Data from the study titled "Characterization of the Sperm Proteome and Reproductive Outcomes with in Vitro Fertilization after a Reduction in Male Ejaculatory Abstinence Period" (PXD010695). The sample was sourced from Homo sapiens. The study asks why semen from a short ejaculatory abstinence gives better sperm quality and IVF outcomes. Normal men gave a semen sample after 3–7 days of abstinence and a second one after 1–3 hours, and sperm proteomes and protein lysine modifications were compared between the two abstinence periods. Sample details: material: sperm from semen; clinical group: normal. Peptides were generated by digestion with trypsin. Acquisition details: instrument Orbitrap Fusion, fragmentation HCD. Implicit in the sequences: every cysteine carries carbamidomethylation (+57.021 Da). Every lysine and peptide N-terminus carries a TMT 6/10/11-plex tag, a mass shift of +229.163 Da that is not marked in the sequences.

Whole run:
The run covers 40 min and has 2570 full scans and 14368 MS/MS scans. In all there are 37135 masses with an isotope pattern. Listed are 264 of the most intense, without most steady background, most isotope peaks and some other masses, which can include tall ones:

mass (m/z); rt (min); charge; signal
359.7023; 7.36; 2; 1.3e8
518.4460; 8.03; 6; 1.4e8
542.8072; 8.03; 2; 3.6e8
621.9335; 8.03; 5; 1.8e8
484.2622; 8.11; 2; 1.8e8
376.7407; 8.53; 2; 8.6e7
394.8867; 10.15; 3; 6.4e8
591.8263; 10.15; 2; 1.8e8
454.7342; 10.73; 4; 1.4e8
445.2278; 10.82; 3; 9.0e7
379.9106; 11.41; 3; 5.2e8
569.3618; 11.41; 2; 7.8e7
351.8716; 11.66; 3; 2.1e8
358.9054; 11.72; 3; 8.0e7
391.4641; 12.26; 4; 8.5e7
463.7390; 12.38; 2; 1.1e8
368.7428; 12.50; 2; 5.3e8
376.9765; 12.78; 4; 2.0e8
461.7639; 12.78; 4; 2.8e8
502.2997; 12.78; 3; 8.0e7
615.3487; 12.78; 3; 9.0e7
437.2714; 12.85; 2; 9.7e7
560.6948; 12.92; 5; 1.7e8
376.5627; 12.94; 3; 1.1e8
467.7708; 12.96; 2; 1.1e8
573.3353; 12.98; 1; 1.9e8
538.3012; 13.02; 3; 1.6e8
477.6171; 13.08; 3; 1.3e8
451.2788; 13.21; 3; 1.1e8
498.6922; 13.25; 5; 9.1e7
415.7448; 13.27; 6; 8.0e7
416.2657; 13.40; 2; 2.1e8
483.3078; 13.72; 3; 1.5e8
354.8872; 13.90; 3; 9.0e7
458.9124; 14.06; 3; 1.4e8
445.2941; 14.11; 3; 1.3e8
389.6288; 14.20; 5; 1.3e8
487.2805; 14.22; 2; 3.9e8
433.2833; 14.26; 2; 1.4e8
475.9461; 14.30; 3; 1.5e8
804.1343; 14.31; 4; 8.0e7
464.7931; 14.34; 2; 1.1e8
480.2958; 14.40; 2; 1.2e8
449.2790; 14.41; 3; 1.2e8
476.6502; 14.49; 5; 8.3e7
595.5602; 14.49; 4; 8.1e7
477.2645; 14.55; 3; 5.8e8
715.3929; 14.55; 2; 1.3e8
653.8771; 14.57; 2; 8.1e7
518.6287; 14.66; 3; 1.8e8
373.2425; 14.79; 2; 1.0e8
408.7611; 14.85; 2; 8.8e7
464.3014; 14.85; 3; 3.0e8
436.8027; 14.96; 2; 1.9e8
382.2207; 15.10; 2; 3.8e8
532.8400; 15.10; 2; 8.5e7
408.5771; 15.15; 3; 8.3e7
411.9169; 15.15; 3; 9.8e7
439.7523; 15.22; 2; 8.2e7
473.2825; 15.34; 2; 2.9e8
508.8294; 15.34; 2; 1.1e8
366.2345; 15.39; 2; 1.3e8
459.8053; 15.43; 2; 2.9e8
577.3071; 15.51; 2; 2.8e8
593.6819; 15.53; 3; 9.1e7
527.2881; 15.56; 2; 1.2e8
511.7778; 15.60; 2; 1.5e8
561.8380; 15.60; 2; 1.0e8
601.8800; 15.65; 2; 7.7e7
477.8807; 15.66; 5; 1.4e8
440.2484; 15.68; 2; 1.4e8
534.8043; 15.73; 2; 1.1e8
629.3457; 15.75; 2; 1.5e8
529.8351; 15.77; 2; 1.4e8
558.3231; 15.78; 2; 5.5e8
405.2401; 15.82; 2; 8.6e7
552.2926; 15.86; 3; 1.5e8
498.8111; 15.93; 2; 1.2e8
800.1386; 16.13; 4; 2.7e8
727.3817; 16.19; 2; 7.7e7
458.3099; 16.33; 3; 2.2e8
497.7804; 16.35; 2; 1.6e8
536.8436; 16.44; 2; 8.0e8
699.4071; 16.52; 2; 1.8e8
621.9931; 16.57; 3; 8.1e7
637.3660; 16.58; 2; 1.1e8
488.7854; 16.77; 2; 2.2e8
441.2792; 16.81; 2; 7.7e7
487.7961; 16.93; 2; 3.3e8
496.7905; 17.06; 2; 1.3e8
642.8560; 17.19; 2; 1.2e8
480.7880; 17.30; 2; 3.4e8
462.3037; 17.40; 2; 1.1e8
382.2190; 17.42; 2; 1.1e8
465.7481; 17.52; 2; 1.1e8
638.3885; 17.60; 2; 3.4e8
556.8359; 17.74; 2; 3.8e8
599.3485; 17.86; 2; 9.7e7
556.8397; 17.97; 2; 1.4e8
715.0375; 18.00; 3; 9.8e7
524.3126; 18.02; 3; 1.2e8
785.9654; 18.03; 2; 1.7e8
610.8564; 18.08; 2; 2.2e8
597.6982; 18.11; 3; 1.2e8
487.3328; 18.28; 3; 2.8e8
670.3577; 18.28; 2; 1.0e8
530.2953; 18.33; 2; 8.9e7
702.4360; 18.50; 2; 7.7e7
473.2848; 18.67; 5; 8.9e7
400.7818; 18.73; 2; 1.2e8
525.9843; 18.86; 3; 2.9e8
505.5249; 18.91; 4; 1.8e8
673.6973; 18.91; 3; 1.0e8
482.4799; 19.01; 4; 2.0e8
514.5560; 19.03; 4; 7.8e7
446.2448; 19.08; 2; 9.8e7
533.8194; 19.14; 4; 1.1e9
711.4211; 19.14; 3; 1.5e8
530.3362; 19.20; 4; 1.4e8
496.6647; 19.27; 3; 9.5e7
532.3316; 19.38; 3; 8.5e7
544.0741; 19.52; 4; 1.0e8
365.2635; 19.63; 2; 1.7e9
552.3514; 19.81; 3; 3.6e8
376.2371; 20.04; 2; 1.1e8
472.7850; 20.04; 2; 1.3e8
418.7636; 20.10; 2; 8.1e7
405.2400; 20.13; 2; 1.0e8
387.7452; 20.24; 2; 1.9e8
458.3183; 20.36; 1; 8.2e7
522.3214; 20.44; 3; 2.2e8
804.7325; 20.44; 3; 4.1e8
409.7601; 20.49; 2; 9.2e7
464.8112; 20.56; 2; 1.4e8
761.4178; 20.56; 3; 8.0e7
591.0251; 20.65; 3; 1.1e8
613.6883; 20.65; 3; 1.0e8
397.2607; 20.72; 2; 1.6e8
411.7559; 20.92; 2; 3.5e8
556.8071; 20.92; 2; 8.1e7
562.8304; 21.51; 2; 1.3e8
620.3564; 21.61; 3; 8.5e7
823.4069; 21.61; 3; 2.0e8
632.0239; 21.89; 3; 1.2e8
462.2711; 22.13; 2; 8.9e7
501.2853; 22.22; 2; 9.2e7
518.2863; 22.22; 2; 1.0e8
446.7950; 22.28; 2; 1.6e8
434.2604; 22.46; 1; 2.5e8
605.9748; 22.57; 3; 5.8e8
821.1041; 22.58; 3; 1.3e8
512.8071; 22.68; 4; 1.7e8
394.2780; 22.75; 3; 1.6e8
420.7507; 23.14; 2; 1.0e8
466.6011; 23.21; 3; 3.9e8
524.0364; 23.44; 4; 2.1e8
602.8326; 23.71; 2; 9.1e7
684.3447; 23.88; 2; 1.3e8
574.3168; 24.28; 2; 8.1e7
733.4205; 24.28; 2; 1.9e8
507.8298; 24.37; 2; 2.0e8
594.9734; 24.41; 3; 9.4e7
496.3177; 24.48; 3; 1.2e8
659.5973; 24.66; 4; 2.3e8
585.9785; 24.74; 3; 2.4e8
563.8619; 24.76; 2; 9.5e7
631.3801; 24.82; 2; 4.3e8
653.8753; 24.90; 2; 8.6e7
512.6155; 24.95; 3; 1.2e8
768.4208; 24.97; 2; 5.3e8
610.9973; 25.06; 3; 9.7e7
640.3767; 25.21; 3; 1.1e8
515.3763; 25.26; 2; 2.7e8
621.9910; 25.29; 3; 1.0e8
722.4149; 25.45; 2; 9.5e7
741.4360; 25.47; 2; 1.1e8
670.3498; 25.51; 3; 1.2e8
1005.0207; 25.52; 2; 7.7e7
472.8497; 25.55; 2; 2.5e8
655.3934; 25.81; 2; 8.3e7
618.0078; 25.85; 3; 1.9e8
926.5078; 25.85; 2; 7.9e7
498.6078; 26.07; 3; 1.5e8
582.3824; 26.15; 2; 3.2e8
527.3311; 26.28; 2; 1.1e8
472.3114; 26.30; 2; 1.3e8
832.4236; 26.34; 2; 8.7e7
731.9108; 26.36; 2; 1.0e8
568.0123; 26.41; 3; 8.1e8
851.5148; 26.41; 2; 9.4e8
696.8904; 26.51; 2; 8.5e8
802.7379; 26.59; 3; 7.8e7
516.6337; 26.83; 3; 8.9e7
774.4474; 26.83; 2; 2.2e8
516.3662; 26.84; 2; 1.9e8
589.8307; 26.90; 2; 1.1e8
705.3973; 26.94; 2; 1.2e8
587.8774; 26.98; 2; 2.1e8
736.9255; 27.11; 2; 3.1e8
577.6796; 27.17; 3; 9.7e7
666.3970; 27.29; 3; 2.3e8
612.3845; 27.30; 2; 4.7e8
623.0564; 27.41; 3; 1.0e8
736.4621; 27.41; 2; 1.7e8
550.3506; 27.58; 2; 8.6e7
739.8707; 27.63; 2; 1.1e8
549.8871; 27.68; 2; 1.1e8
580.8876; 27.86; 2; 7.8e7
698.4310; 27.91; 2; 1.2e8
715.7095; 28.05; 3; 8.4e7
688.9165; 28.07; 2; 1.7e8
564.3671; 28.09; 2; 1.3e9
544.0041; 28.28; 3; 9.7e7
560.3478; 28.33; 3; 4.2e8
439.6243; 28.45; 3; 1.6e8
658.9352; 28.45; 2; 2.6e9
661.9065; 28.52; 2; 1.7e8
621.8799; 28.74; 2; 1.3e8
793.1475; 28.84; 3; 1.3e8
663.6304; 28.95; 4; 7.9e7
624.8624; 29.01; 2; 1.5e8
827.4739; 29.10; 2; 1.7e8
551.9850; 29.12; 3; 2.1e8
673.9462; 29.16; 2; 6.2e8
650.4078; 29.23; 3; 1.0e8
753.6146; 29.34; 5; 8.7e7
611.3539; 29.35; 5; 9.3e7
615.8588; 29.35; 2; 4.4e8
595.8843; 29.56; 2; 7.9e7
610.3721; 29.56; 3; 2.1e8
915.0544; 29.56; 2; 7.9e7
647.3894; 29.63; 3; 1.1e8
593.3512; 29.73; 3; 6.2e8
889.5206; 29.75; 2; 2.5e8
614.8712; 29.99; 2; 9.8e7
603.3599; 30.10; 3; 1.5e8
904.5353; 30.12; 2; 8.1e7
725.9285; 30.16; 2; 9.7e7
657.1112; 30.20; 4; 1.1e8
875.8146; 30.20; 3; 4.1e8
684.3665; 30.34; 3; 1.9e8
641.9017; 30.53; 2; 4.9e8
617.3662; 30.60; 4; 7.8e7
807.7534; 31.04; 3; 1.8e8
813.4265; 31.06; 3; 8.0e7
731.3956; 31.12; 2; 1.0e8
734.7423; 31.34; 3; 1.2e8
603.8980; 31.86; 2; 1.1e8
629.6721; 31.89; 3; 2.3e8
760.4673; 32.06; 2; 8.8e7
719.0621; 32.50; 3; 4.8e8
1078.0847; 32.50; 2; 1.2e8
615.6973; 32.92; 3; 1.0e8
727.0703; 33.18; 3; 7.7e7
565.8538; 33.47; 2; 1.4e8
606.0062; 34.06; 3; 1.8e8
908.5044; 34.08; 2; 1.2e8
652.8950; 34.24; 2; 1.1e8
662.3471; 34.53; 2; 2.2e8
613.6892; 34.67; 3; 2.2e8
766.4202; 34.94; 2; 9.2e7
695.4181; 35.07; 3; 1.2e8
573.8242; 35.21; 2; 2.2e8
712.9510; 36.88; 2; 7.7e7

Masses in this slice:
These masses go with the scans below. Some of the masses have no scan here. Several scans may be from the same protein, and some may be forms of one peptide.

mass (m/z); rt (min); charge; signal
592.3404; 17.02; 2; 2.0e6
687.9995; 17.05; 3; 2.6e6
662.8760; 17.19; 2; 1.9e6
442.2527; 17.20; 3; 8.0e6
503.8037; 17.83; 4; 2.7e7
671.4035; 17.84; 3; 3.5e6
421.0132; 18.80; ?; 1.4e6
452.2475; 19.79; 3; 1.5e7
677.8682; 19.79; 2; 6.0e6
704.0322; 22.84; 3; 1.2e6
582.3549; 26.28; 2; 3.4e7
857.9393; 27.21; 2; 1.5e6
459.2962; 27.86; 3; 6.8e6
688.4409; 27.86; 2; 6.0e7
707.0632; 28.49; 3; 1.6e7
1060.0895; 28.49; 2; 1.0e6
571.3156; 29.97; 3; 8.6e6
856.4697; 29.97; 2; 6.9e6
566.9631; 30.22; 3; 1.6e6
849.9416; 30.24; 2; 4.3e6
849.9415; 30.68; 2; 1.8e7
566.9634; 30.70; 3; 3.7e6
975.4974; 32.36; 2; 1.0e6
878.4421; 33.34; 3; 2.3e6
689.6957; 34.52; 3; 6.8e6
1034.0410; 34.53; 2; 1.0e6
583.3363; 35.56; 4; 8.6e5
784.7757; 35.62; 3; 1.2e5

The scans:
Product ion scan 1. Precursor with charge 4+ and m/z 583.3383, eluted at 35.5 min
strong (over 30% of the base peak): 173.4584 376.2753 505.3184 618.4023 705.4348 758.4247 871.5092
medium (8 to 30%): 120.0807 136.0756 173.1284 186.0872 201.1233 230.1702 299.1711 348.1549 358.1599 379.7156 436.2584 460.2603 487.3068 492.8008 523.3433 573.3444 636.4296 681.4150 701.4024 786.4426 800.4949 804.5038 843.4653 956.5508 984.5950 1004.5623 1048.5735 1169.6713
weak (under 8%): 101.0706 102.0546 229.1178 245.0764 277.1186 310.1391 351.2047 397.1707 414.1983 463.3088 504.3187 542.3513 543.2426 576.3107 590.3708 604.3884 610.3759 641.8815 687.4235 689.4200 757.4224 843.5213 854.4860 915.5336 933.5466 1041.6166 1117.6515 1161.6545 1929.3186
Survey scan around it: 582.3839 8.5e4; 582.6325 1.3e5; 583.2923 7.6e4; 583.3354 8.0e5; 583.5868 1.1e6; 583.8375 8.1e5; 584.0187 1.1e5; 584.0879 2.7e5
Identified fragments: y1 376.2753; y2 505.3184; y3 618.4023; y4 705.4348; y5 804.5038; y6 933.5466; y7 1048.5735; y8 1161.6545; b2 460.2603; b3 573.3444; b4 701.4024; b5 758.4247; b6 871.5092; b7 984.5950; b8 1041.6166; b9 1169.6713; y2-H2O 487.3068; y4-H2O 687.4235; y6-H2O 915.5336; b6-NH3 854.4860; int SL-CO 173.1284; int QG 186.0872; int SL 201.1233; int LD 229.1178; int DE 245.0764; int LQG 299.1711; int LDE 358.1599; int GQLD 414.1983; imm(Q) 101.0706; imm(E) 102.0546; cleaved tag 230.1702
Peptide candidates:
1. TELQGLIGQLDEVSLEK	confident, 99%
Protein: BAG family molecular chaperone regulator 5 (BAG5, Q9UL15)
Probable co-eluting peptide: LLEEEIIAFSK (3+), giving y2 463.3088; y3 610.3759; y4 681.4150; b5 843.4653; b6 956.5508

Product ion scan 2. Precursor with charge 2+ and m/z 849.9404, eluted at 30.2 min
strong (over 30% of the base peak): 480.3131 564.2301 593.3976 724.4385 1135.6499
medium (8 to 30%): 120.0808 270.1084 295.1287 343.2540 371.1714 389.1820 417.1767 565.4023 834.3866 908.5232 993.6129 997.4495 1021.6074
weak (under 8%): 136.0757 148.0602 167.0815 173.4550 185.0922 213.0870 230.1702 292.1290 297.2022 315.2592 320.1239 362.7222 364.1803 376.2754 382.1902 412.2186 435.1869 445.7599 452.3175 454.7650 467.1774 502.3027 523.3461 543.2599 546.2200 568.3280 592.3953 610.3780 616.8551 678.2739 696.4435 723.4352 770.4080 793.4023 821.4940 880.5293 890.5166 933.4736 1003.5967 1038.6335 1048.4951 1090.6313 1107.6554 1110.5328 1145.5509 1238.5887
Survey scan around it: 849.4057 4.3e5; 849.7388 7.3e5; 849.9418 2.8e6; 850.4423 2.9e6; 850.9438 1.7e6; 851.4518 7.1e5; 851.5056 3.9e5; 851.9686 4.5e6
Identified fragments: y1 148.0602; y2 295.1287; y4 467.1774; y5 564.2301; y6 678.2739; b1 343.2540; b2 480.3131; b3 593.3976; b4 724.4385; b5 821.4940; b6 908.5232; b6²⁺ 454.7650; b7 1021.6074; b8 1135.6499; b8²⁺ 568.3280; b9²⁺ 616.8551; y5-H2O 546.2200; b6-H2O 890.5166; b6-H2O²⁺ 445.7599; b7-H2O 1003.5967; b7-H2O²⁺ 502.3027; a1 315.2592; a2 452.3175; a3 565.4023; a4 696.4435; a6 880.5293; a7 993.6129; a8 1107.6554; int PS-H2O 167.0815; int PS 185.0922; int PD 213.0870; int PDG 270.1084; int DGF 320.1239; int HIM 382.1902; int PSLN 412.2186; int PDGF 417.1767; imm(F) 120.0808; cleaved tag 230.1702
Peptide candidates:
1. IHIMPSLNPDGFE	confident, 99%
Protein: Carboxypeptidase E (CPE, P16870)

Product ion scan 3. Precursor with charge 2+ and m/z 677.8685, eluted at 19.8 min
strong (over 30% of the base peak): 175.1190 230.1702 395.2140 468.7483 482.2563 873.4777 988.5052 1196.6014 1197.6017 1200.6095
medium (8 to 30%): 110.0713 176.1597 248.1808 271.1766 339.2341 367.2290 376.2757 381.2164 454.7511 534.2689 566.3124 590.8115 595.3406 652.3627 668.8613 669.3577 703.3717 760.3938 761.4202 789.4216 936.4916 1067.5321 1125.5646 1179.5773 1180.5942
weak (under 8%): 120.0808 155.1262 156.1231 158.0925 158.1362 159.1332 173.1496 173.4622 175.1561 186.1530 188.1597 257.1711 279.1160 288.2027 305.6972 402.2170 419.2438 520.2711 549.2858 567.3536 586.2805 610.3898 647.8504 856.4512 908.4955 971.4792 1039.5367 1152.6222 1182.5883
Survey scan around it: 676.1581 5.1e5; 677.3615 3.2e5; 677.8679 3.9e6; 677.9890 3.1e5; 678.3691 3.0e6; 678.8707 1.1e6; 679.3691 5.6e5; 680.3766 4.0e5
Identified fragments: y1 175.1190; y2 288.2027; y3 419.2438; y4 566.3124; y5 703.3717; y6 760.3938; y7 873.4777; y8 988.5052; b1 367.2290; b2 482.2563; b3 595.3406; b4 652.3627; b5 789.4216; b5²⁺ 395.2140; b6 936.4916; b6²⁺ 468.7483; b7 1067.5321; b7²⁺ 534.2689; b8²⁺ 590.8115; y1-NH3 158.0925; y2-NH3 271.1766; y3-NH3 402.2170; y4-NH3 549.2858; y7-NH3 856.4512; y8-NH3 971.4792; a1 339.2341; a6 908.4955; a7 1039.5367; precursor-H2O²⁺ 668.8613; precursor-NH3²⁺ 669.3577; int FM 279.1160; imm(H) 110.0713; imm(F) 120.0808; cleaved tag 230.1702
Peptide candidates:
1. HDLGHFMLR	confident, 99%
Protein: Flavin reductase (NADPH) (BLVRB, P30043)

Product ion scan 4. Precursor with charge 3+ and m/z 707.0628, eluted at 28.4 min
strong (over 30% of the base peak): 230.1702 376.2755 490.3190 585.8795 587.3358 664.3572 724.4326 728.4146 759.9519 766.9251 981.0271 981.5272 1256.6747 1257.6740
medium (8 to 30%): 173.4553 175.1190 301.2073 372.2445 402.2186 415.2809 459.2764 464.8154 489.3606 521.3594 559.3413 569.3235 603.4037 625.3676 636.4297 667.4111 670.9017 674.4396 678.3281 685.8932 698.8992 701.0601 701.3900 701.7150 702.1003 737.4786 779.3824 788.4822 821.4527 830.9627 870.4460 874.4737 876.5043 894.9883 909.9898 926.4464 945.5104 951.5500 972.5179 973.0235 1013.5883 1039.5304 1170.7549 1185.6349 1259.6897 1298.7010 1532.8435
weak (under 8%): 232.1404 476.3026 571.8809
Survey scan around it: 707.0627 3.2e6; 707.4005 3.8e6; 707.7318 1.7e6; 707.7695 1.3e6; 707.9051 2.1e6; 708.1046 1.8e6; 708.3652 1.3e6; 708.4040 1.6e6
Identified fragments: y1 175.1190; y2 232.1404; y5 664.3572; y6 779.3824; y8²⁺ 625.3676; y11 1532.8435; y11²⁺ 766.9251; y13²⁺ 874.4737; y14²⁺ 909.9898; b1 301.2073; b2 372.2445; b3 459.2764; b4 587.3358; b7 870.4460; b9²⁺ 670.9017; b10²⁺ 728.4146; b11²⁺ 821.4527; b12²⁺ 894.9883; b4-H2O 569.3235; a4 559.3413; precursor-H2O³⁺ 701.0601; precursor-NH3³⁺ 701.3900; cleaved tag 230.1702
Peptide candidates:
1. AASQPGELKDWFVGR	confident, 99%
Protein: Carboxypeptidase E (CPE, P16870)
Probable co-eluting peptide: GDFETFIK (2+), giving y1 376.2755; b2 402.2186; y2 489.3606; y3 636.4297; b4 678.3281; y4 737.4786; b6 926.4464; y6 1013.5883; b7 1039.5304

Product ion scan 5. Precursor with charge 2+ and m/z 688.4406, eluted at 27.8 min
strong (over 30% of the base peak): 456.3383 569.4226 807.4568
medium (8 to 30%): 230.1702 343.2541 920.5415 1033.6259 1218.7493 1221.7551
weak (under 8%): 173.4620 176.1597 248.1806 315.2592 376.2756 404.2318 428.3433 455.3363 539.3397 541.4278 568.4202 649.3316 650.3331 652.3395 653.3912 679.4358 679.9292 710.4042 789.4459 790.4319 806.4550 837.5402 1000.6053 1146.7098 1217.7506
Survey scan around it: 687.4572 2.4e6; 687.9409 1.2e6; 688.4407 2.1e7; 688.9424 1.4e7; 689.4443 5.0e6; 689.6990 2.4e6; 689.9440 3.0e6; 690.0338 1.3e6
Identified fragments: y1 376.2756; y2 539.3397; y4 710.4042; y5 807.4568; y5²⁺ 404.2318; y6 920.5415; y7 1033.6259; b1 343.2541; b2 456.3383; b3 569.4226; b6 837.5402; b7 1000.6053; y5-NH3 790.4319; a1 315.2592; a2 428.3433; a3 541.4278; precursor-H2O²⁺ 679.4358; precursor-NH3²⁺ 679.9292; cleaved tag 230.1702
Peptide candidates:
1. LLIPGNYK	confident, 99%
Protein: Carboxypeptidase E (CPE, P16870)

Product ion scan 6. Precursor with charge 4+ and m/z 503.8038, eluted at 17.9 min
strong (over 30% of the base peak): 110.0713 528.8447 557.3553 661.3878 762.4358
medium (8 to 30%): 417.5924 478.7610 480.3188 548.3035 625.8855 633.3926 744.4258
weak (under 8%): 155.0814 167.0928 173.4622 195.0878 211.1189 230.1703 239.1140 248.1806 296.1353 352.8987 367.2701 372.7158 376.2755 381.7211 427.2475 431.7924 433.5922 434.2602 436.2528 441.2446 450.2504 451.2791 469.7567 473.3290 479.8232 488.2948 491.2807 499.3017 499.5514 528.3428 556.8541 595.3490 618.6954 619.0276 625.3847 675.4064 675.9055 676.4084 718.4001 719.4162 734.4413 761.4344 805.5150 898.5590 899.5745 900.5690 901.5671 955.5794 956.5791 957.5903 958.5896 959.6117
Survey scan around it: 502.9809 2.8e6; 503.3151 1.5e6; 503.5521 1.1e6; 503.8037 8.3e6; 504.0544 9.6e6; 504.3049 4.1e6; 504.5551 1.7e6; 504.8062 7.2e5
Identified fragments: y1 376.2755; y2²⁺ 367.2701; y3²⁺ 431.7924; y4²⁺ 480.3188; y5²⁺ 528.8447; y5³⁺ 352.8987; y6²⁺ 557.3553; y7²⁺ 625.8855; y7³⁺ 417.5924; y8²⁺ 676.4084; y8³⁺ 451.2791; b2 434.2602; b3 491.2807; b4 548.3035; b5 661.3878; b6 762.4358; b7²⁺ 450.2504; b8²⁺ 478.7610; b6-H2O 744.4258; b7-H2O²⁺ 441.2446; b8-H2O²⁺ 469.7567; a5 633.3926; a6 734.4413; precursor-H2O⁴⁺ 499.3017; precursor-NH3⁴⁺ 499.5514; int GP 155.0814; int HG-CO 167.0928; int HG 195.0878; int TH-CO 211.1189; int TH 239.1140; int THG 296.1353; imm(H) 110.0713; cleaved tag 230.1703
Peptide candidates:
1. GFGGITHGPPEKK	confident, 99%
Protein: Very long-chain specific acyl-CoA dehydrogenase, mitochondrial (ACADVL, P49748)

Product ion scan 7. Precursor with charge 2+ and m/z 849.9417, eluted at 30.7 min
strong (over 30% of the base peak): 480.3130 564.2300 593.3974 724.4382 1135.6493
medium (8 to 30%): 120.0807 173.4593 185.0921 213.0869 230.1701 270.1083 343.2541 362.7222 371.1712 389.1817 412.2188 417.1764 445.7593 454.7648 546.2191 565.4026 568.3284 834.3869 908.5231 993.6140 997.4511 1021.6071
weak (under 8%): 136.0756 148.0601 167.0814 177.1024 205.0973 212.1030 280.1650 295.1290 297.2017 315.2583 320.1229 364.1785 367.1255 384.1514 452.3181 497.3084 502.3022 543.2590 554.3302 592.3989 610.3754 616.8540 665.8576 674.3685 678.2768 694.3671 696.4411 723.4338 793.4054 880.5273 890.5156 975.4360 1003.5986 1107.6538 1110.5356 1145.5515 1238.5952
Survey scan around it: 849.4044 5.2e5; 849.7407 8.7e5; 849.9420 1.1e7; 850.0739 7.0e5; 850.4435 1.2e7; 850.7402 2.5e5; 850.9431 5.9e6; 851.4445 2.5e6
Same precursor as scan 2. Recurring here: that scan's b7, b8, b8²⁺, b9²⁺, y1, y2, y5 and y6.
Identified fragments: y1 148.0601; y2 295.1290; y5 564.2300; y6 678.2768; y9 975.4360; b1 343.2541; b2 480.3130; b3 593.3974; b4 724.4382; b6 908.5231; b6²⁺ 454.7648; b7 1021.6071; b8 1135.6493; b8²⁺ 568.3284; b9²⁺ 616.8540; b10²⁺ 674.3685; y5-H2O 546.2191; b6-H2O 890.5156; b6-H2O²⁺ 445.7593; b7-H2O 1003.5986; b7-H2O²⁺ 502.3022; b10-NH3²⁺ 665.8576; b11-NH3²⁺ 694.3671; a1 315.2583; a2 452.3181; a3 565.4026; a4 696.4411; a6 880.5273; a7 993.6140; a8 1107.6538; int PS-H2O 167.0814; int GF-CO 177.1024; int PS 185.0921; int GF 205.0973; int NP 212.1030; int PD 213.0869; int PDG 270.1083; int DGF 320.1229; int NPDG 384.1514; int PSLN 412.2188; int PDGF 417.1764; imm(F) 120.0807; cleaved tag 230.1701
Peptide candidates:
1. IHIMPSLNPDGFE	confident, 99%
Protein: Carboxypeptidase E (CPE, P16870)

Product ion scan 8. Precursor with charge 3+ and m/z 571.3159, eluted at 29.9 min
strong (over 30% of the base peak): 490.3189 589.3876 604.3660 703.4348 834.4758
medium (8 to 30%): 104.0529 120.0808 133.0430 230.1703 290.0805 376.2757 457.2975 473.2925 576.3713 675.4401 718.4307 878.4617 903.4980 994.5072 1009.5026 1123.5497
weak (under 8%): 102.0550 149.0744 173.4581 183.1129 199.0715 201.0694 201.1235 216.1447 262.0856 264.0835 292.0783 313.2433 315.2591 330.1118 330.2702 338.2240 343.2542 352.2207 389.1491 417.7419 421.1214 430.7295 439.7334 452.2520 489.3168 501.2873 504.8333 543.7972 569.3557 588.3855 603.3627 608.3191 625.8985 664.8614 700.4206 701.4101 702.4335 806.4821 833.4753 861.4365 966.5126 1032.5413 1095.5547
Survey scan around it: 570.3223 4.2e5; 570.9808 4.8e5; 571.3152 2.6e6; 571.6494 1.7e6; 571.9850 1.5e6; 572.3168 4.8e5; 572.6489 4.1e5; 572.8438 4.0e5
Identified fragments: y1 376.2757; y2 490.3189; y3 589.3876; y4 718.4307; y5 878.4617; y5²⁺ 439.7334; y6 1009.5026; b1 343.2542; b2 457.2975; b3 604.3660; b4 703.4348; b5 834.4758; b6 994.5072; b7 1123.5497; y2-NH3 473.2925; y4-H2O 700.4206; y4-NH3 701.4101; y5-NH3 861.4365; y5-H2O²⁺ 430.7295; a1 315.2591; a3 576.3713; a4 675.4401; a5 806.4821; a6 966.5126; a7 1095.5547; int CE-CO 262.0856; int MC-CO 264.0835; int CE 290.0805; int MC 292.0783; int CEV 389.1491; int MCE 421.1214; imm(E) 102.0550; imm(M) 104.0529; imm(F) 120.0808; imm(C(cam)) 133.0430; cleaved tag 230.1703
Peptide candidates:
1. INFVMCEVNK	confident, 99%
Protein: BAG family molecular chaperone regulator 5 (BAG5, Q9UL15)

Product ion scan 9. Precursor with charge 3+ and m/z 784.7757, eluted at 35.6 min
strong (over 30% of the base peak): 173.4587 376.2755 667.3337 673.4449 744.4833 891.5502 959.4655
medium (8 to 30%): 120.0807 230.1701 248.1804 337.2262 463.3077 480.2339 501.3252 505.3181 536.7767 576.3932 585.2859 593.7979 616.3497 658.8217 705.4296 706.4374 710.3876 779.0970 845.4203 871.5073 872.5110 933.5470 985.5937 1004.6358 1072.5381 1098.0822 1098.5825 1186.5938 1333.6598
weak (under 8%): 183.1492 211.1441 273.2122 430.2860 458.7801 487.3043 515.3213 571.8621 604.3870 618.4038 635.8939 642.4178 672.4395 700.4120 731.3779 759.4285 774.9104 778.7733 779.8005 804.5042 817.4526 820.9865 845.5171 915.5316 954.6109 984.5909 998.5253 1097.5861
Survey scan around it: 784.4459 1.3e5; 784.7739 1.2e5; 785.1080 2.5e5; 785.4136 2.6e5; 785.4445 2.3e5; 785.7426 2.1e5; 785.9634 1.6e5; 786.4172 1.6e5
Identified fragments: y1 376.2755; y2 505.3181; y3 618.4038; y4 705.4296; y5 804.5042; y6 933.5470; b6 871.5073; b7 984.5909; y2-H2O 487.3043; y6-H2O 915.5316; y13-H2O²⁺ 817.4526; precursor-H2O³⁺ 778.7733; precursor-NH3³⁺ 779.0970; cleaved tag 230.1701
Peptide candidates:
1. TELQGLIGQLDEVSLEK + a sodium ion in place of a proton (+21.982 Da) (site open)	tentative, 40%
Protein: BAG family molecular chaperone regulator 5 (BAG5, Q9UL15), if the peptide is right

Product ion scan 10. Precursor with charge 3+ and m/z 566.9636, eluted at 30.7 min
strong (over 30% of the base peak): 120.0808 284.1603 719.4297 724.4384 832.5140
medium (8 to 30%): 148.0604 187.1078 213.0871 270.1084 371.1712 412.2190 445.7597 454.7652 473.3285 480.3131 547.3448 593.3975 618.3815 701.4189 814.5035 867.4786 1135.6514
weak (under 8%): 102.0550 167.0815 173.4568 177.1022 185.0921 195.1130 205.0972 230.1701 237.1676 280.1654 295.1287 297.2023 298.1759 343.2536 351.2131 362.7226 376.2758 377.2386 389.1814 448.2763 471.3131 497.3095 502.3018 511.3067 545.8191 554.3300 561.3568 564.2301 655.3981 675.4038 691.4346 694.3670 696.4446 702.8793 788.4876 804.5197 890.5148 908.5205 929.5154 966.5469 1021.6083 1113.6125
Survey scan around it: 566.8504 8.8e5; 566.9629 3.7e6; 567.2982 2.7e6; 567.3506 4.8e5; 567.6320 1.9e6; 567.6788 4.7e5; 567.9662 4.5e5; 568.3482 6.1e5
The same neutral mass as scan 7, at another charge and at about the same time. The peaks in common include that scan's b4, b6, b6²⁺, b7, b8, y1, y2 and y5.
Identified fragments: y1 148.0604; y2 295.1287; y5 564.2301; b1 343.2536; b2 480.3131; b3 593.3975; b3²⁺ 297.2023; b4 724.4384; b4²⁺ 362.7226; b6 908.5205; b6²⁺ 454.7652; b7 1021.6083; b7²⁺ 511.3067; b8 1135.6514; b11²⁺ 702.8793; b6-H2O 890.5148; b6-H2O²⁺ 445.7597; b7-H2O²⁺ 502.3018; b11-NH3²⁺ 694.3670; a4 696.4446; int PDG 270.1084; int PSL-H2O 280.1654; int PSL 298.1759; int PSLN 412.2190; imm(E) 102.0550; imm(F) 120.0808; cleaved tag 230.1701
Peptide candidates:
1. IHIMPSLNPDGFE	confident, 99%
Protein: Carboxypeptidase E (CPE, P16870)

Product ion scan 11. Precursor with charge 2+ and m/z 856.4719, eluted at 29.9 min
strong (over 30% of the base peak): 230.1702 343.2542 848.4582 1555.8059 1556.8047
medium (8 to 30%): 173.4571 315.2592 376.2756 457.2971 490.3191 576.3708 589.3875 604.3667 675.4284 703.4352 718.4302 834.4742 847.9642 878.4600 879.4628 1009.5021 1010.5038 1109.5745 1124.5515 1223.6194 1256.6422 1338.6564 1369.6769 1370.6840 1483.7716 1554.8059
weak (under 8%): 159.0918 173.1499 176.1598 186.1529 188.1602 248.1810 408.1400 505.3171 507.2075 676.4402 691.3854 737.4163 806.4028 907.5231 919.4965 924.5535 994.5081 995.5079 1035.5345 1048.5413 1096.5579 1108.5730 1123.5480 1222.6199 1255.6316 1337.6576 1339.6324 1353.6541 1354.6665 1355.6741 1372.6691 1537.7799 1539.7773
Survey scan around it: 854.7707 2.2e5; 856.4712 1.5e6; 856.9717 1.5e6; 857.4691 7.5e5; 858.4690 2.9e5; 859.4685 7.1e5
The same neutral mass as scan 8, at another charge and at about the same time. Shared peaks include scan 8's b6, b7, y1, y2, y3, y4, y5 and y6.
Identified fragments: y1 376.2756; y2 490.3191; y3 589.3875; y4 718.4302; y5 878.4600; y6 1009.5021; y7 1108.5730; y8 1255.6316; y9 1369.6769; b1 343.2542; b2 457.2971; b3 604.3667; b4 703.4352; b5 834.4742; b6 994.5081; b7 1123.5480; b8 1222.6199; a1 315.2592; a3 576.3708; cleaved tag 230.1702; y5 13C 879.4628
Peptide candidates:
1. INFVMCEVNK	confident, 99%
Protein: BAG family molecular chaperone regulator 5 (BAG5, Q9UL15)

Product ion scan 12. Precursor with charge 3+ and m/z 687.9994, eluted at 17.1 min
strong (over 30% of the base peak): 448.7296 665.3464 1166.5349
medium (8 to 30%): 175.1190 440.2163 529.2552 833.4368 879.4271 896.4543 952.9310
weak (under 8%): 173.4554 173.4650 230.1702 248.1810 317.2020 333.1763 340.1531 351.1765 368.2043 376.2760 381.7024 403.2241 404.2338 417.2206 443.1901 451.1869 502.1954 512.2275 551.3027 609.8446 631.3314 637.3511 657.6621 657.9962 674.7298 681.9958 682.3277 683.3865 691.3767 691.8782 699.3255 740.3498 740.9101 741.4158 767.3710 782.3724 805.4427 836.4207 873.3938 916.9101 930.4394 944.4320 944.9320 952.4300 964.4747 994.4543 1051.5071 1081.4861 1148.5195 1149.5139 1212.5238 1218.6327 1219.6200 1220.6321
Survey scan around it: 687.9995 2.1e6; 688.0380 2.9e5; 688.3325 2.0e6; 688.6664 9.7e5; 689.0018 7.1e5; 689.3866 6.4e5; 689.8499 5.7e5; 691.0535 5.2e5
Identified fragments: y1 175.1190; y4 529.2552; y7 896.4543; y7²⁺ 448.7296; y12²⁺ 699.3255; y15²⁺ 873.3938; b1 317.2020; b2 404.2338; b3 551.3027; b4 665.3464; b6 833.4368; b7 964.4747; b8 1051.5071; b9 1166.5349; b12²⁺ 767.3710; b15²⁺ 944.4320; y4-NH3 512.2275; y6-NH3 782.3724; y7-NH3 879.4271; y7-NH3²⁺ 440.2163; y8-NH3 994.4543; y9-NH3 1081.4861; y10-NH3 1212.5238; b9-H2O 1148.5195; b9-NH3 1149.5139; a4 637.3511; a6 805.4427; precursor-H2O³⁺ 681.9958; precursor-NH3³⁺ 682.3277; int PNR 368.2043; int PAMSD 502.1954; cleaved tag 230.1702; b15²⁺ 13C 944.9320
Peptide candidates:
1. SSFNPAMSDPNRPPCR	confident, 99%
Protein: Carboxypeptidase E (CPE, P16870)

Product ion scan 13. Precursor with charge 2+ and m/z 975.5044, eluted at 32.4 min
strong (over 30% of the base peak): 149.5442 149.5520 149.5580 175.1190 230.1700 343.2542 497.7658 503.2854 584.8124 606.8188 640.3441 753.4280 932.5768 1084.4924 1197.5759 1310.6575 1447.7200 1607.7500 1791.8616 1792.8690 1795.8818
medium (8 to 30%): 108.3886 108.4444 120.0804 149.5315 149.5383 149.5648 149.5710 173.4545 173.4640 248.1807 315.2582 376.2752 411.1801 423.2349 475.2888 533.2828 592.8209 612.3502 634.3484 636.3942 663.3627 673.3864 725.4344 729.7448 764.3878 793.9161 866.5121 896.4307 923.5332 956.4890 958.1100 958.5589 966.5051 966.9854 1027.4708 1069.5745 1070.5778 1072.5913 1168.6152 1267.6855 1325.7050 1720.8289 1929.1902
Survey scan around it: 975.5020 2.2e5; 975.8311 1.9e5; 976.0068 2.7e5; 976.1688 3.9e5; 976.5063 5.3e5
Identified fragments: y1 175.1190; y3 423.2349; y7 896.4307; y8 1027.4708; y9 1084.4924; y10 1197.5759; y11 1310.6575; y12 1447.7200; y13 1607.7500; b1 343.2542; b2 503.2854; b3 640.3441; b4 753.4280; b5 866.5121; b6 923.5332; b8 1168.6152; b8²⁺ 584.8124; b9 1267.6855; b9²⁺ 634.3484; b11²⁺ 764.3878; a1 315.2582; a2 475.2888; a3 612.3502; a4 725.4344; precursor-H2O²⁺ 966.5051; precursor-NH3²⁺ 966.9854; int CHL 411.1801; imm(F) 120.0804; cleaved tag 230.1700
Peptide candidates:
1. LCHLLGMNVMEFTR	confident, 99%
Protein: Myosin-10 (MYH10, P35580)

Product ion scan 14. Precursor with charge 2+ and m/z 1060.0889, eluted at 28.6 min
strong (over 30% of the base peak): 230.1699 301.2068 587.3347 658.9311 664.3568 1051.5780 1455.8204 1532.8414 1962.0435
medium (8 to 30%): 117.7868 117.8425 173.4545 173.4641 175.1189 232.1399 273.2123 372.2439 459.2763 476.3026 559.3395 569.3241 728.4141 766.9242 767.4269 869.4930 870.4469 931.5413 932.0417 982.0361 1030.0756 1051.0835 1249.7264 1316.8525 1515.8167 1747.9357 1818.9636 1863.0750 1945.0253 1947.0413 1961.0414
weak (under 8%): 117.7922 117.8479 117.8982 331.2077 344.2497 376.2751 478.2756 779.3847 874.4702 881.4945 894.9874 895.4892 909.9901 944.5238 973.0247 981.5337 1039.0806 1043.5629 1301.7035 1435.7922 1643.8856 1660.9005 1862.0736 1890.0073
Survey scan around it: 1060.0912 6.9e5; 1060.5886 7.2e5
Same neutral mass as scan 4, at another charge and at about the same time. The peaks in common include that scan's y1, y2, y5, y6, y11, y11²⁺, y13²⁺ and y14²⁺.
Identified fragments: y1 175.1189; y2 232.1399; y3 331.2077; y4 478.2756; y5 664.3568; y6 779.3847; y8 1249.7264; y10 1435.7922; y11 1532.8414; y11²⁺ 766.9242; y12 1660.9005; y13 1747.9357; y13²⁺ 874.4702; y14 1818.9636; y14²⁺ 909.9901; b1 301.2068; b2 372.2439; b3 459.2763; b4 587.3347; b7 870.4469; b10 1455.8204; b10²⁺ 728.4141; b12²⁺ 894.9874; b13²⁺ 944.5238; b14²⁺ 973.0247; y11-NH3 1515.8167; y12-NH3 1643.8856; b4-H2O 569.3241; a1 273.2123; a2 344.2497; a4 559.3395; precursor-H2O²⁺ 1051.0835; precursor-NH3²⁺ 1051.5780; int PGELKD 869.4930; cleaved tag 230.1699; y11²⁺ 13C 767.4269; b12²⁺ 13C 895.4892
Peptide candidates:
1. AASQPGELKDWFVGR	confident, 99%
Protein: Carboxypeptidase E (CPE, P16870)

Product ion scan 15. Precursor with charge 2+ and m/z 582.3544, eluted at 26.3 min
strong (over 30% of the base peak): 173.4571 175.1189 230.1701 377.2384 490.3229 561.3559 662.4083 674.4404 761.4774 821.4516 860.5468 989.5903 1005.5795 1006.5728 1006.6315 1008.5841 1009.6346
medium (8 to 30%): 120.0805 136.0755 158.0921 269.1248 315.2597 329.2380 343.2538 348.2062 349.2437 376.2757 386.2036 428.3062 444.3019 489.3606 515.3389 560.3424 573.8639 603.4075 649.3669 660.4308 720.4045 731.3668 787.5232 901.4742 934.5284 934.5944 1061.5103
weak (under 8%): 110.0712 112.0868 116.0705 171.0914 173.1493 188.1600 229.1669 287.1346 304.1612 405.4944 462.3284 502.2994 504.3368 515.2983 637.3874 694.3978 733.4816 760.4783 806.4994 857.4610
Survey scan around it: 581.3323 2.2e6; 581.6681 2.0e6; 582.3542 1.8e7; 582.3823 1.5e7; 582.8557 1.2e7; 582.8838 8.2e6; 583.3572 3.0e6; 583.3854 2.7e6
Identified fragments: y1 175.1189; y2 304.1612; y4 502.2994; y5 649.3669; y6 720.4045; y7 821.4516; b1 343.2538; b2 444.3019; b3 515.3389; b4 662.4083; b5 761.4774; b6 860.5468; b7 989.5903; y1-NH3 158.0921; y2-NH3 287.1346; y3-NH3 386.2036; a1 315.2597; a5 733.4816; imm(R-NH3) 112.0868; imm(F) 120.0805; cleaved tag 230.1701
Peptide candidates:
1. ITAFVVER	confident, 99%
Protein: Very long-chain specific acyl-CoA dehydrogenase, mitochondrial (ACADVL, P49748)

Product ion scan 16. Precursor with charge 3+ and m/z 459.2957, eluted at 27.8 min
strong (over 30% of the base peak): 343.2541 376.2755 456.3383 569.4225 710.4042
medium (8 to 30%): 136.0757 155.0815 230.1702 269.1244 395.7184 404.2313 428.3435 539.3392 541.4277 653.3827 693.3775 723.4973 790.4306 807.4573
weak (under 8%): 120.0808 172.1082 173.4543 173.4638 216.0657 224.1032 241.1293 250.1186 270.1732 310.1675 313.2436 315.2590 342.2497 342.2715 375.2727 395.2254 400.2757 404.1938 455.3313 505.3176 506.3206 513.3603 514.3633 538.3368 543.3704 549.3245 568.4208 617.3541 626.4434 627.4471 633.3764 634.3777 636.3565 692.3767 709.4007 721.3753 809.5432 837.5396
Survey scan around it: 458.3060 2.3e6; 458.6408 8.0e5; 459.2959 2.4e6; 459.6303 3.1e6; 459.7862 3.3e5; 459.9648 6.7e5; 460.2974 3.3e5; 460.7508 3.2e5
Same neutral mass as scan 5, in a different charge state and at about the same time. Recurring here: that scan's b2, b3, b6, y1, y2, y4, y5 and y5²⁺.
Identified fragments: y1 376.2755; y2 539.3392; y2²⁺ 270.1732; y3 653.3827; y4 710.4042; y5 807.4573; y5²⁺ 404.2313; b1 343.2541; b2 456.3383; b3 569.4225; b5 723.4973; b6 837.5396; y3-NH3 636.3565; y4-NH3 693.3775; y5-NH3 790.4306; y5-NH3²⁺ 395.7184; a1 315.2590; a2 428.3435; a3 541.4277; a6 809.5432; int PG 155.0815; int PGN 269.1244; imm(Y) 136.0757; cleaved tag 230.1702
Peptide candidates:
1. LLIPGNYK	confident, 99%
Protein: Carboxypeptidase E (CPE, P16870)

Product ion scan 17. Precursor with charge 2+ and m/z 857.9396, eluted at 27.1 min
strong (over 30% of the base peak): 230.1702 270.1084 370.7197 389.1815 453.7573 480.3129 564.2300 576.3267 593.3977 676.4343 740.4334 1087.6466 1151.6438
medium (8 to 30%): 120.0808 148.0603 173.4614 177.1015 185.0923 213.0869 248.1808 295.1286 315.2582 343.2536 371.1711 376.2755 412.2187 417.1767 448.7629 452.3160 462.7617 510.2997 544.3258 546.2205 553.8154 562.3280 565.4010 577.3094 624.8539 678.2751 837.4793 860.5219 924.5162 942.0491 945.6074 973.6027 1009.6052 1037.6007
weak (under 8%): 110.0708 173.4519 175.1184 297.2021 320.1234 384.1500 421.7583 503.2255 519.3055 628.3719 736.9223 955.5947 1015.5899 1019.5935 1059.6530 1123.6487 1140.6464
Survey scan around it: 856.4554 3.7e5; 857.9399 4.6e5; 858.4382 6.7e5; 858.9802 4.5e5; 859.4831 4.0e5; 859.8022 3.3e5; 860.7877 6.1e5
Relative to scan 10, this peptide measures about 16.00 Da heavier. The peaks in common include that scan's b1, b2, b3, y1, y2 and y5. Moved by the same mass, divided by the ion's charge: that scan's b4 to 740.4334, b6 to 924.5162, b6²⁺ to 462.7617, b7 to 1037.6007, b7²⁺ to 519.3055.
Identified fragments: y1 148.0603; y2 295.1286; y5 564.2300; y6 678.2751; b1 343.2536; b2 480.3129; b3 593.3977; b4 740.4334; b5 837.4793; b6 924.5162; b6²⁺ 462.7617; b7 1037.6007; b7²⁺ 519.3055; b8 1151.6438; b8²⁺ 576.3267; b9²⁺ 624.8539; y5-H2O 546.2205; b4-CH4SO 676.4343; b6-CH4SO 860.5219; b6-H2O²⁺ 453.7573; b7-CH4SO 973.6027; b7-H2O 1019.5935; b7-H2O²⁺ 510.2997; b8-CH4SO 1087.6466; a1 315.2582; a2 452.3160; a3 565.4010; a7 1009.6052; a8 1123.6487; int PS 185.0923; int PD 213.0869; int PDG 270.1084; int DGF 320.1234; int NPDG 384.1500; int PSLN 412.2187; int PDGF 417.1767; imm(H) 110.0708; imm(F) 120.0808; cleaved tag 230.1702
Peptide candidates:
1. IHIM[Oxidation]PSLNPDGFE	confident, 99%
Protein: Carboxypeptidase E (CPE, P16870)

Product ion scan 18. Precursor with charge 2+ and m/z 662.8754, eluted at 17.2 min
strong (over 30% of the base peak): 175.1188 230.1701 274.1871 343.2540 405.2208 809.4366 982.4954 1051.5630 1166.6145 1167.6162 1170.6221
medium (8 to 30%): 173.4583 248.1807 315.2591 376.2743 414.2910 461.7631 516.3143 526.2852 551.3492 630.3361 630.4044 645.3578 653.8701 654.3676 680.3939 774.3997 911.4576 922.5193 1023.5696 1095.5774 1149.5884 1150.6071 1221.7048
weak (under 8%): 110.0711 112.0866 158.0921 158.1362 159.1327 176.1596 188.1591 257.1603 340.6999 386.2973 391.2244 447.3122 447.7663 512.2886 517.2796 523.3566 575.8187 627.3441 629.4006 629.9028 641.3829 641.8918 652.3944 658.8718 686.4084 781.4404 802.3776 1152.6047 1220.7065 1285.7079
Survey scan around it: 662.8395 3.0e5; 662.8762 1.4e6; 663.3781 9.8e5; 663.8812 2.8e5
Identified fragments: y1 175.1188; y2 274.1871; y4 516.3143; y5 645.3578; y6 774.3997; y7 911.4576; y8 982.4954; b1 343.2540; b2 414.2910; b3 551.3492; b4 680.3939; b4²⁺ 340.6999; b5 809.4366; b5²⁺ 405.2208; b6 922.5193; b6²⁺ 461.7631; b7 1051.5630; b7²⁺ 526.2852; b8²⁺ 575.8187; y1-NH3 158.0921; y2-NH3 257.1603; y5-H2O 627.3441; b7-H2O²⁺ 517.2796; a1 315.2591; a2 386.2973; a3 523.3566; a4 652.3944; a5 781.4404; a7 1023.5696; precursor-H2O²⁺ 653.8701; precursor-NH3²⁺ 654.3676; imm(H) 110.0711; imm(R-NH3) 112.0866; cleaved tag 230.1701
Peptide candidates:
1. LAHEELEVR	confident, 99%
Protein: Unconventional myosin-Vb (MYO5B, Q9ULV0)

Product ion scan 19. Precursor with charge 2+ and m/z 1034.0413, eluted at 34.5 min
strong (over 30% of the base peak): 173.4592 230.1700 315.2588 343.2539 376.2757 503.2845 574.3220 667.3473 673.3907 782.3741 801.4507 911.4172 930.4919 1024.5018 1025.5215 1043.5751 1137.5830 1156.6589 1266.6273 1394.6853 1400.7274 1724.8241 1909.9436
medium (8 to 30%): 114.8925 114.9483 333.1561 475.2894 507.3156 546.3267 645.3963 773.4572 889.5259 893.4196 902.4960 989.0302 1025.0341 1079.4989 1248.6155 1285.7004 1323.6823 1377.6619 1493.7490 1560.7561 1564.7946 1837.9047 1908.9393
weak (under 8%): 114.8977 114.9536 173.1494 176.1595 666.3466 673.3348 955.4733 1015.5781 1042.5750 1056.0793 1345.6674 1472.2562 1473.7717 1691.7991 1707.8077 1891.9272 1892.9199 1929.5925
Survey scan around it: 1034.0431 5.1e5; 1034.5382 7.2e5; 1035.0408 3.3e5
Identified fragments: y1 376.2757; y2 507.3156; y3 667.3473; y4 782.3741; y5 911.4172; y6 1024.5018; y7 1137.5830; y8 1266.6273; y9 1394.6853; y10 1493.7490; y11 1564.7946; y12 1724.8241; b1 343.2539; b2 503.2845; b3 574.3220; b4 673.3907; b5 801.4507; b6 930.4919; b7 1043.5751; b8 1156.6589; b9 1285.7004; b10 1400.7274; b11 1560.7561; b12 1691.7991; y8-H2O 1248.6155; y9-NH3 1377.6619; y12-NH3 1707.8077; a1 315.2588; a2 475.2894; a3 546.3267; a4 645.3963; a5 773.4572; a6 902.4960; a7 1015.5781; precursor-H2O²⁺ 1025.0341; precursor-NH3²⁺ 1025.5215; cleaved tag 230.1700
Peptide candidates:
1. ICAVQEIIEDCMK	confident, 99%
Protein: BAG family molecular chaperone regulator 5 (BAG5, Q9UL15)

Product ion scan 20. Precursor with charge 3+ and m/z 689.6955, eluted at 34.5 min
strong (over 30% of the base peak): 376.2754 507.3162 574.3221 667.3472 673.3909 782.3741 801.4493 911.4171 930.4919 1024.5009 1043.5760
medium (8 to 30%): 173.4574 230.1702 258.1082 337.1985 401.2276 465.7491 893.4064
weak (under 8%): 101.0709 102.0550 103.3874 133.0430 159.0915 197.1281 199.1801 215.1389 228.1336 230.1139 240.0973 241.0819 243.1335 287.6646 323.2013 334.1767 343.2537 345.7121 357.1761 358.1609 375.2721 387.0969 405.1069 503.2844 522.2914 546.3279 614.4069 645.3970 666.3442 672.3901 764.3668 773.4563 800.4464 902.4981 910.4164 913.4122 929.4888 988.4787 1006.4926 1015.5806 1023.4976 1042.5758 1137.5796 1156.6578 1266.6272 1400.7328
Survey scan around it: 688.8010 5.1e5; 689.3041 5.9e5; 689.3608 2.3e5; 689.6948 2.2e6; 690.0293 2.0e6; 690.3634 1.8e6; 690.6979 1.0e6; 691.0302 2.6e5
Same neutral mass as scan 19, at another charge and at about the same time. Recurring here: scan 19's y1, y2, y3, y4, y5, y6, y7 and y8.
Identified fragments: y1 376.2754; y2 507.3162; y3 667.3472; y3²⁺ 334.1767; y4 782.3741; y5 911.4171; y6 1024.5009; y7 1137.5796; y8 1266.6272; b1 343.2537; b2 503.2844; b3 574.3221; b4 673.3909; b5 801.4493; b6 930.4919; b7 1043.5760; b8 1156.6578; b10 1400.7328; y4-H2O 764.3668; y5-H2O 893.4064; y6-H2O 1006.4926; a3 546.3279; a4 645.3970; a5 773.4563; a6 902.4981; a7 1015.5806; int EI-CO 215.1389; int VQ 228.1336; int QE-CO 230.1139; int QE-H2O 240.0973; int EI 243.1335; int QE 258.1082; int VQE 357.1761; int IED 358.1609; int EDC-H2O 387.0969; int EDC 405.1069; imm(Q) 101.0709; imm(E) 102.0550; imm(C(cam)) 133.0430; cleaved tag 230.1702
Peptide candidates:
1. ICAVQEIIEDCMK	confident, 99%
Protein: BAG family molecular chaperone regulator 5 (BAG5, Q9UL15)

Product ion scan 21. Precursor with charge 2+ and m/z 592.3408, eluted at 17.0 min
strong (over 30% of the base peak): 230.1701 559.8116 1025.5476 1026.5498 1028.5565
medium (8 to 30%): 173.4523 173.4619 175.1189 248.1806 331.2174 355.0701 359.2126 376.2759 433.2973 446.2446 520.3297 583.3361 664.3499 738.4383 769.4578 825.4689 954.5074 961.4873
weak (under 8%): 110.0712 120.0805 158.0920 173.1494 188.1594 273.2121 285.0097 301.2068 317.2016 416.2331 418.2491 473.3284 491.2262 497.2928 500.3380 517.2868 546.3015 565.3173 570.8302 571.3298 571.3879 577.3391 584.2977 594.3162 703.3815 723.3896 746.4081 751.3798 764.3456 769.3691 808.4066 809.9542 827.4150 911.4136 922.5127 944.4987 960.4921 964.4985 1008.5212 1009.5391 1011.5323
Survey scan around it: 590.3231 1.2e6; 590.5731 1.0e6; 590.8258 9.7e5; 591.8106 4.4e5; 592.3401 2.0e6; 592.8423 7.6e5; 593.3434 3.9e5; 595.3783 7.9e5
Identified fragments: y1 376.2759; y2 433.2973; y3 520.3297; y5 738.4383; y6 825.4689; b1 359.2126; b2 446.2446; b4 664.3499; b5 751.3798; b6 808.4066; a1 331.2174; a2 418.2491; a3 565.3173; a5 723.3896; precursor-H2O²⁺ 583.3361; imm(F) 120.0805; cleaved tag 230.1701
Peptide candidates:
1. ESFASGK	fairly confident, 95%
Protein: Butyrophilin subfamily 2 member A1 (BTN2A1, Q7KYR7) (or a close relative)

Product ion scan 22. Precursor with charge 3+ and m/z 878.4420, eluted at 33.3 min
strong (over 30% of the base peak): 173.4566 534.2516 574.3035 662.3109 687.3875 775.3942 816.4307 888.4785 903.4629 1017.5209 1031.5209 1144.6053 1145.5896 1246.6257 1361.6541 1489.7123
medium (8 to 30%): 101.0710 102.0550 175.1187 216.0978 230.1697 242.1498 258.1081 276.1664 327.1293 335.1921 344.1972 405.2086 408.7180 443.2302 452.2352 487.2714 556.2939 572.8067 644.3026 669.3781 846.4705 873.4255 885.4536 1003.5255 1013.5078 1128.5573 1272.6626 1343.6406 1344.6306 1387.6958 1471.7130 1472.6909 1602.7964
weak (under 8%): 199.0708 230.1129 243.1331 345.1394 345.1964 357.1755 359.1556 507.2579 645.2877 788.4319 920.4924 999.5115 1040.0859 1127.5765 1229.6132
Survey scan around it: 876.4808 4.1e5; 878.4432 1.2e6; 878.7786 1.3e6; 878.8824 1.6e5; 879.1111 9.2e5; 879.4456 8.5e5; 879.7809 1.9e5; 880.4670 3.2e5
Identified fragments: y1 175.1187; y2 276.1664; y3 405.2086; y4 534.2516; y5 662.3109; y6 775.3942; y7 888.4785; y8 1017.5209; y9 1145.5896; y10 1246.6257; y11 1361.6541; y12 1489.7123; y13 1602.7964; b1 345.1964; b3 487.2714; b4 574.3035; b5 687.3875; b6 816.4307; b7 903.4629; b8 1031.5209; b9 1144.6053; b10 1272.6626; b11 1387.6958; y5-H2O 644.3026; y5-NH3 645.2877; y8-H2O 999.5115; y9-NH3 1128.5573; y11-H2O 1343.6406; y11-NH3 1344.6306; y12-NH3 1472.6909; b4-H2O 556.2939; b5-H2O 669.3781; b7-H2O 885.4536; b8-H2O 1013.5078; b9-NH3 1127.5765; b12-NH3 1471.7130; a6 788.4319; a8 1003.5255; int SQ 216.0978; int TQ 230.1129; int QL 242.1498; int LE 243.1331; int QE 258.1081; int ESQ-H2O 327.1293; int ESQ 345.1394; int LQD 357.1755; int TQE 359.1556; imm(Q) 101.0710; imm(E) 102.0550; cleaved tag 230.1697
Peptide candidates:
1. DAASLESQLQDTQELLQEETR	confident, 99%
Protein: Myosin-10 (MYH10, P35580)

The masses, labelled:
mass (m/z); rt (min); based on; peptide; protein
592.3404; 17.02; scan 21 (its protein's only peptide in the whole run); ESFASGK; BTN2A1 (or a close relative) (rests on one peptide)
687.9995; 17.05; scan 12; SSFNPAMSDPNRPPCR; CPE
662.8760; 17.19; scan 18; LAHEELEVR; MYO5B
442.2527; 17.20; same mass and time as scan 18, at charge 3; LAHEELEVR; MYO5B
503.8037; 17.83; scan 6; GFGGITHGPPEKK; ACADVL
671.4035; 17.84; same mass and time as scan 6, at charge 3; GFGGITHGPPEKK; ACADVL
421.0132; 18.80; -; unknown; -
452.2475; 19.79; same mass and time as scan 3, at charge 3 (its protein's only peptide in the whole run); HDLGHFMLR; BLVRB (rests on one peptide)
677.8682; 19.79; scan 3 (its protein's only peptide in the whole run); HDLGHFMLR; BLVRB (rests on one peptide)
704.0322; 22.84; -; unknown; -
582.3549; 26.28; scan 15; ITAFVVER; ACADVL
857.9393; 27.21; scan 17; IHIM[Oxidation]PSLNPDGFE; CPE
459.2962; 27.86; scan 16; LLIPGNYK; CPE
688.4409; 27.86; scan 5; LLIPGNYK; CPE
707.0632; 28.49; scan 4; AASQPGELKDWFVGR; CPE
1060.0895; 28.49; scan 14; AASQPGELKDWFVGR; CPE
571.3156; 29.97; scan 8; INFVMCEVNK; BAG5
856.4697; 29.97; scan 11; INFVMCEVNK; BAG5
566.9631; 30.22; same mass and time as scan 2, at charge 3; IHIMPSLNPDGFE; CPE
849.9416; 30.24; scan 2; IHIMPSLNPDGFE; CPE
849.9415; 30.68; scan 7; IHIMPSLNPDGFE; CPE
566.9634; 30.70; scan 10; IHIMPSLNPDGFE; CPE
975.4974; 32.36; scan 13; LCHLLGMNVMEFTR; MYH10
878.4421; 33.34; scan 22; DAASLESQLQDTQELLQEETR; MYH10
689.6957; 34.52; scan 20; ICAVQEIIEDCMK; BAG5
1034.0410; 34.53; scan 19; ICAVQEIIEDCMK; BAG5
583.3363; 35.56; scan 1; TELQGLIGQLDEVSLEK; BAG5
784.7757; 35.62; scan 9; TELQGLIGQLDEVSLEK and a sodium ion in place of a proton (+21.982 Da), position not fixed by the fragments (only a guess); BAG5, if the peptide is right

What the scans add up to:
- Scans 1, 8, 11, 19 and 20: 3 peptides of BAG family molecular chaperone regulator 5 (BAG5, Q9UL15). These scans cover residues 156-168, 186-195 and 308-324 of its 447 residues. Scan 9 may belong here too.
- Scans 2, 4, 5, 7, 10, 12, 14, 16 and 17: 4 peptides of Carboxypeptidase E (CPE, P16870). These scans cover residues 151-163, 165-179, 286-301 and 413-420 of its 476 residues.
- Scans 6 and 15: 2 peptides of Very long-chain specific acyl-CoA dehydrogenase, mitochondrial (ACADVL, P49748). These scans cover residues 279-299 of its 655 residues.
- Scans 13 and 22: 2 peptides of Myosin-10 (MYH10, P35580). These scans cover residues 381-394 and 1309-1329 of its 1976 residues.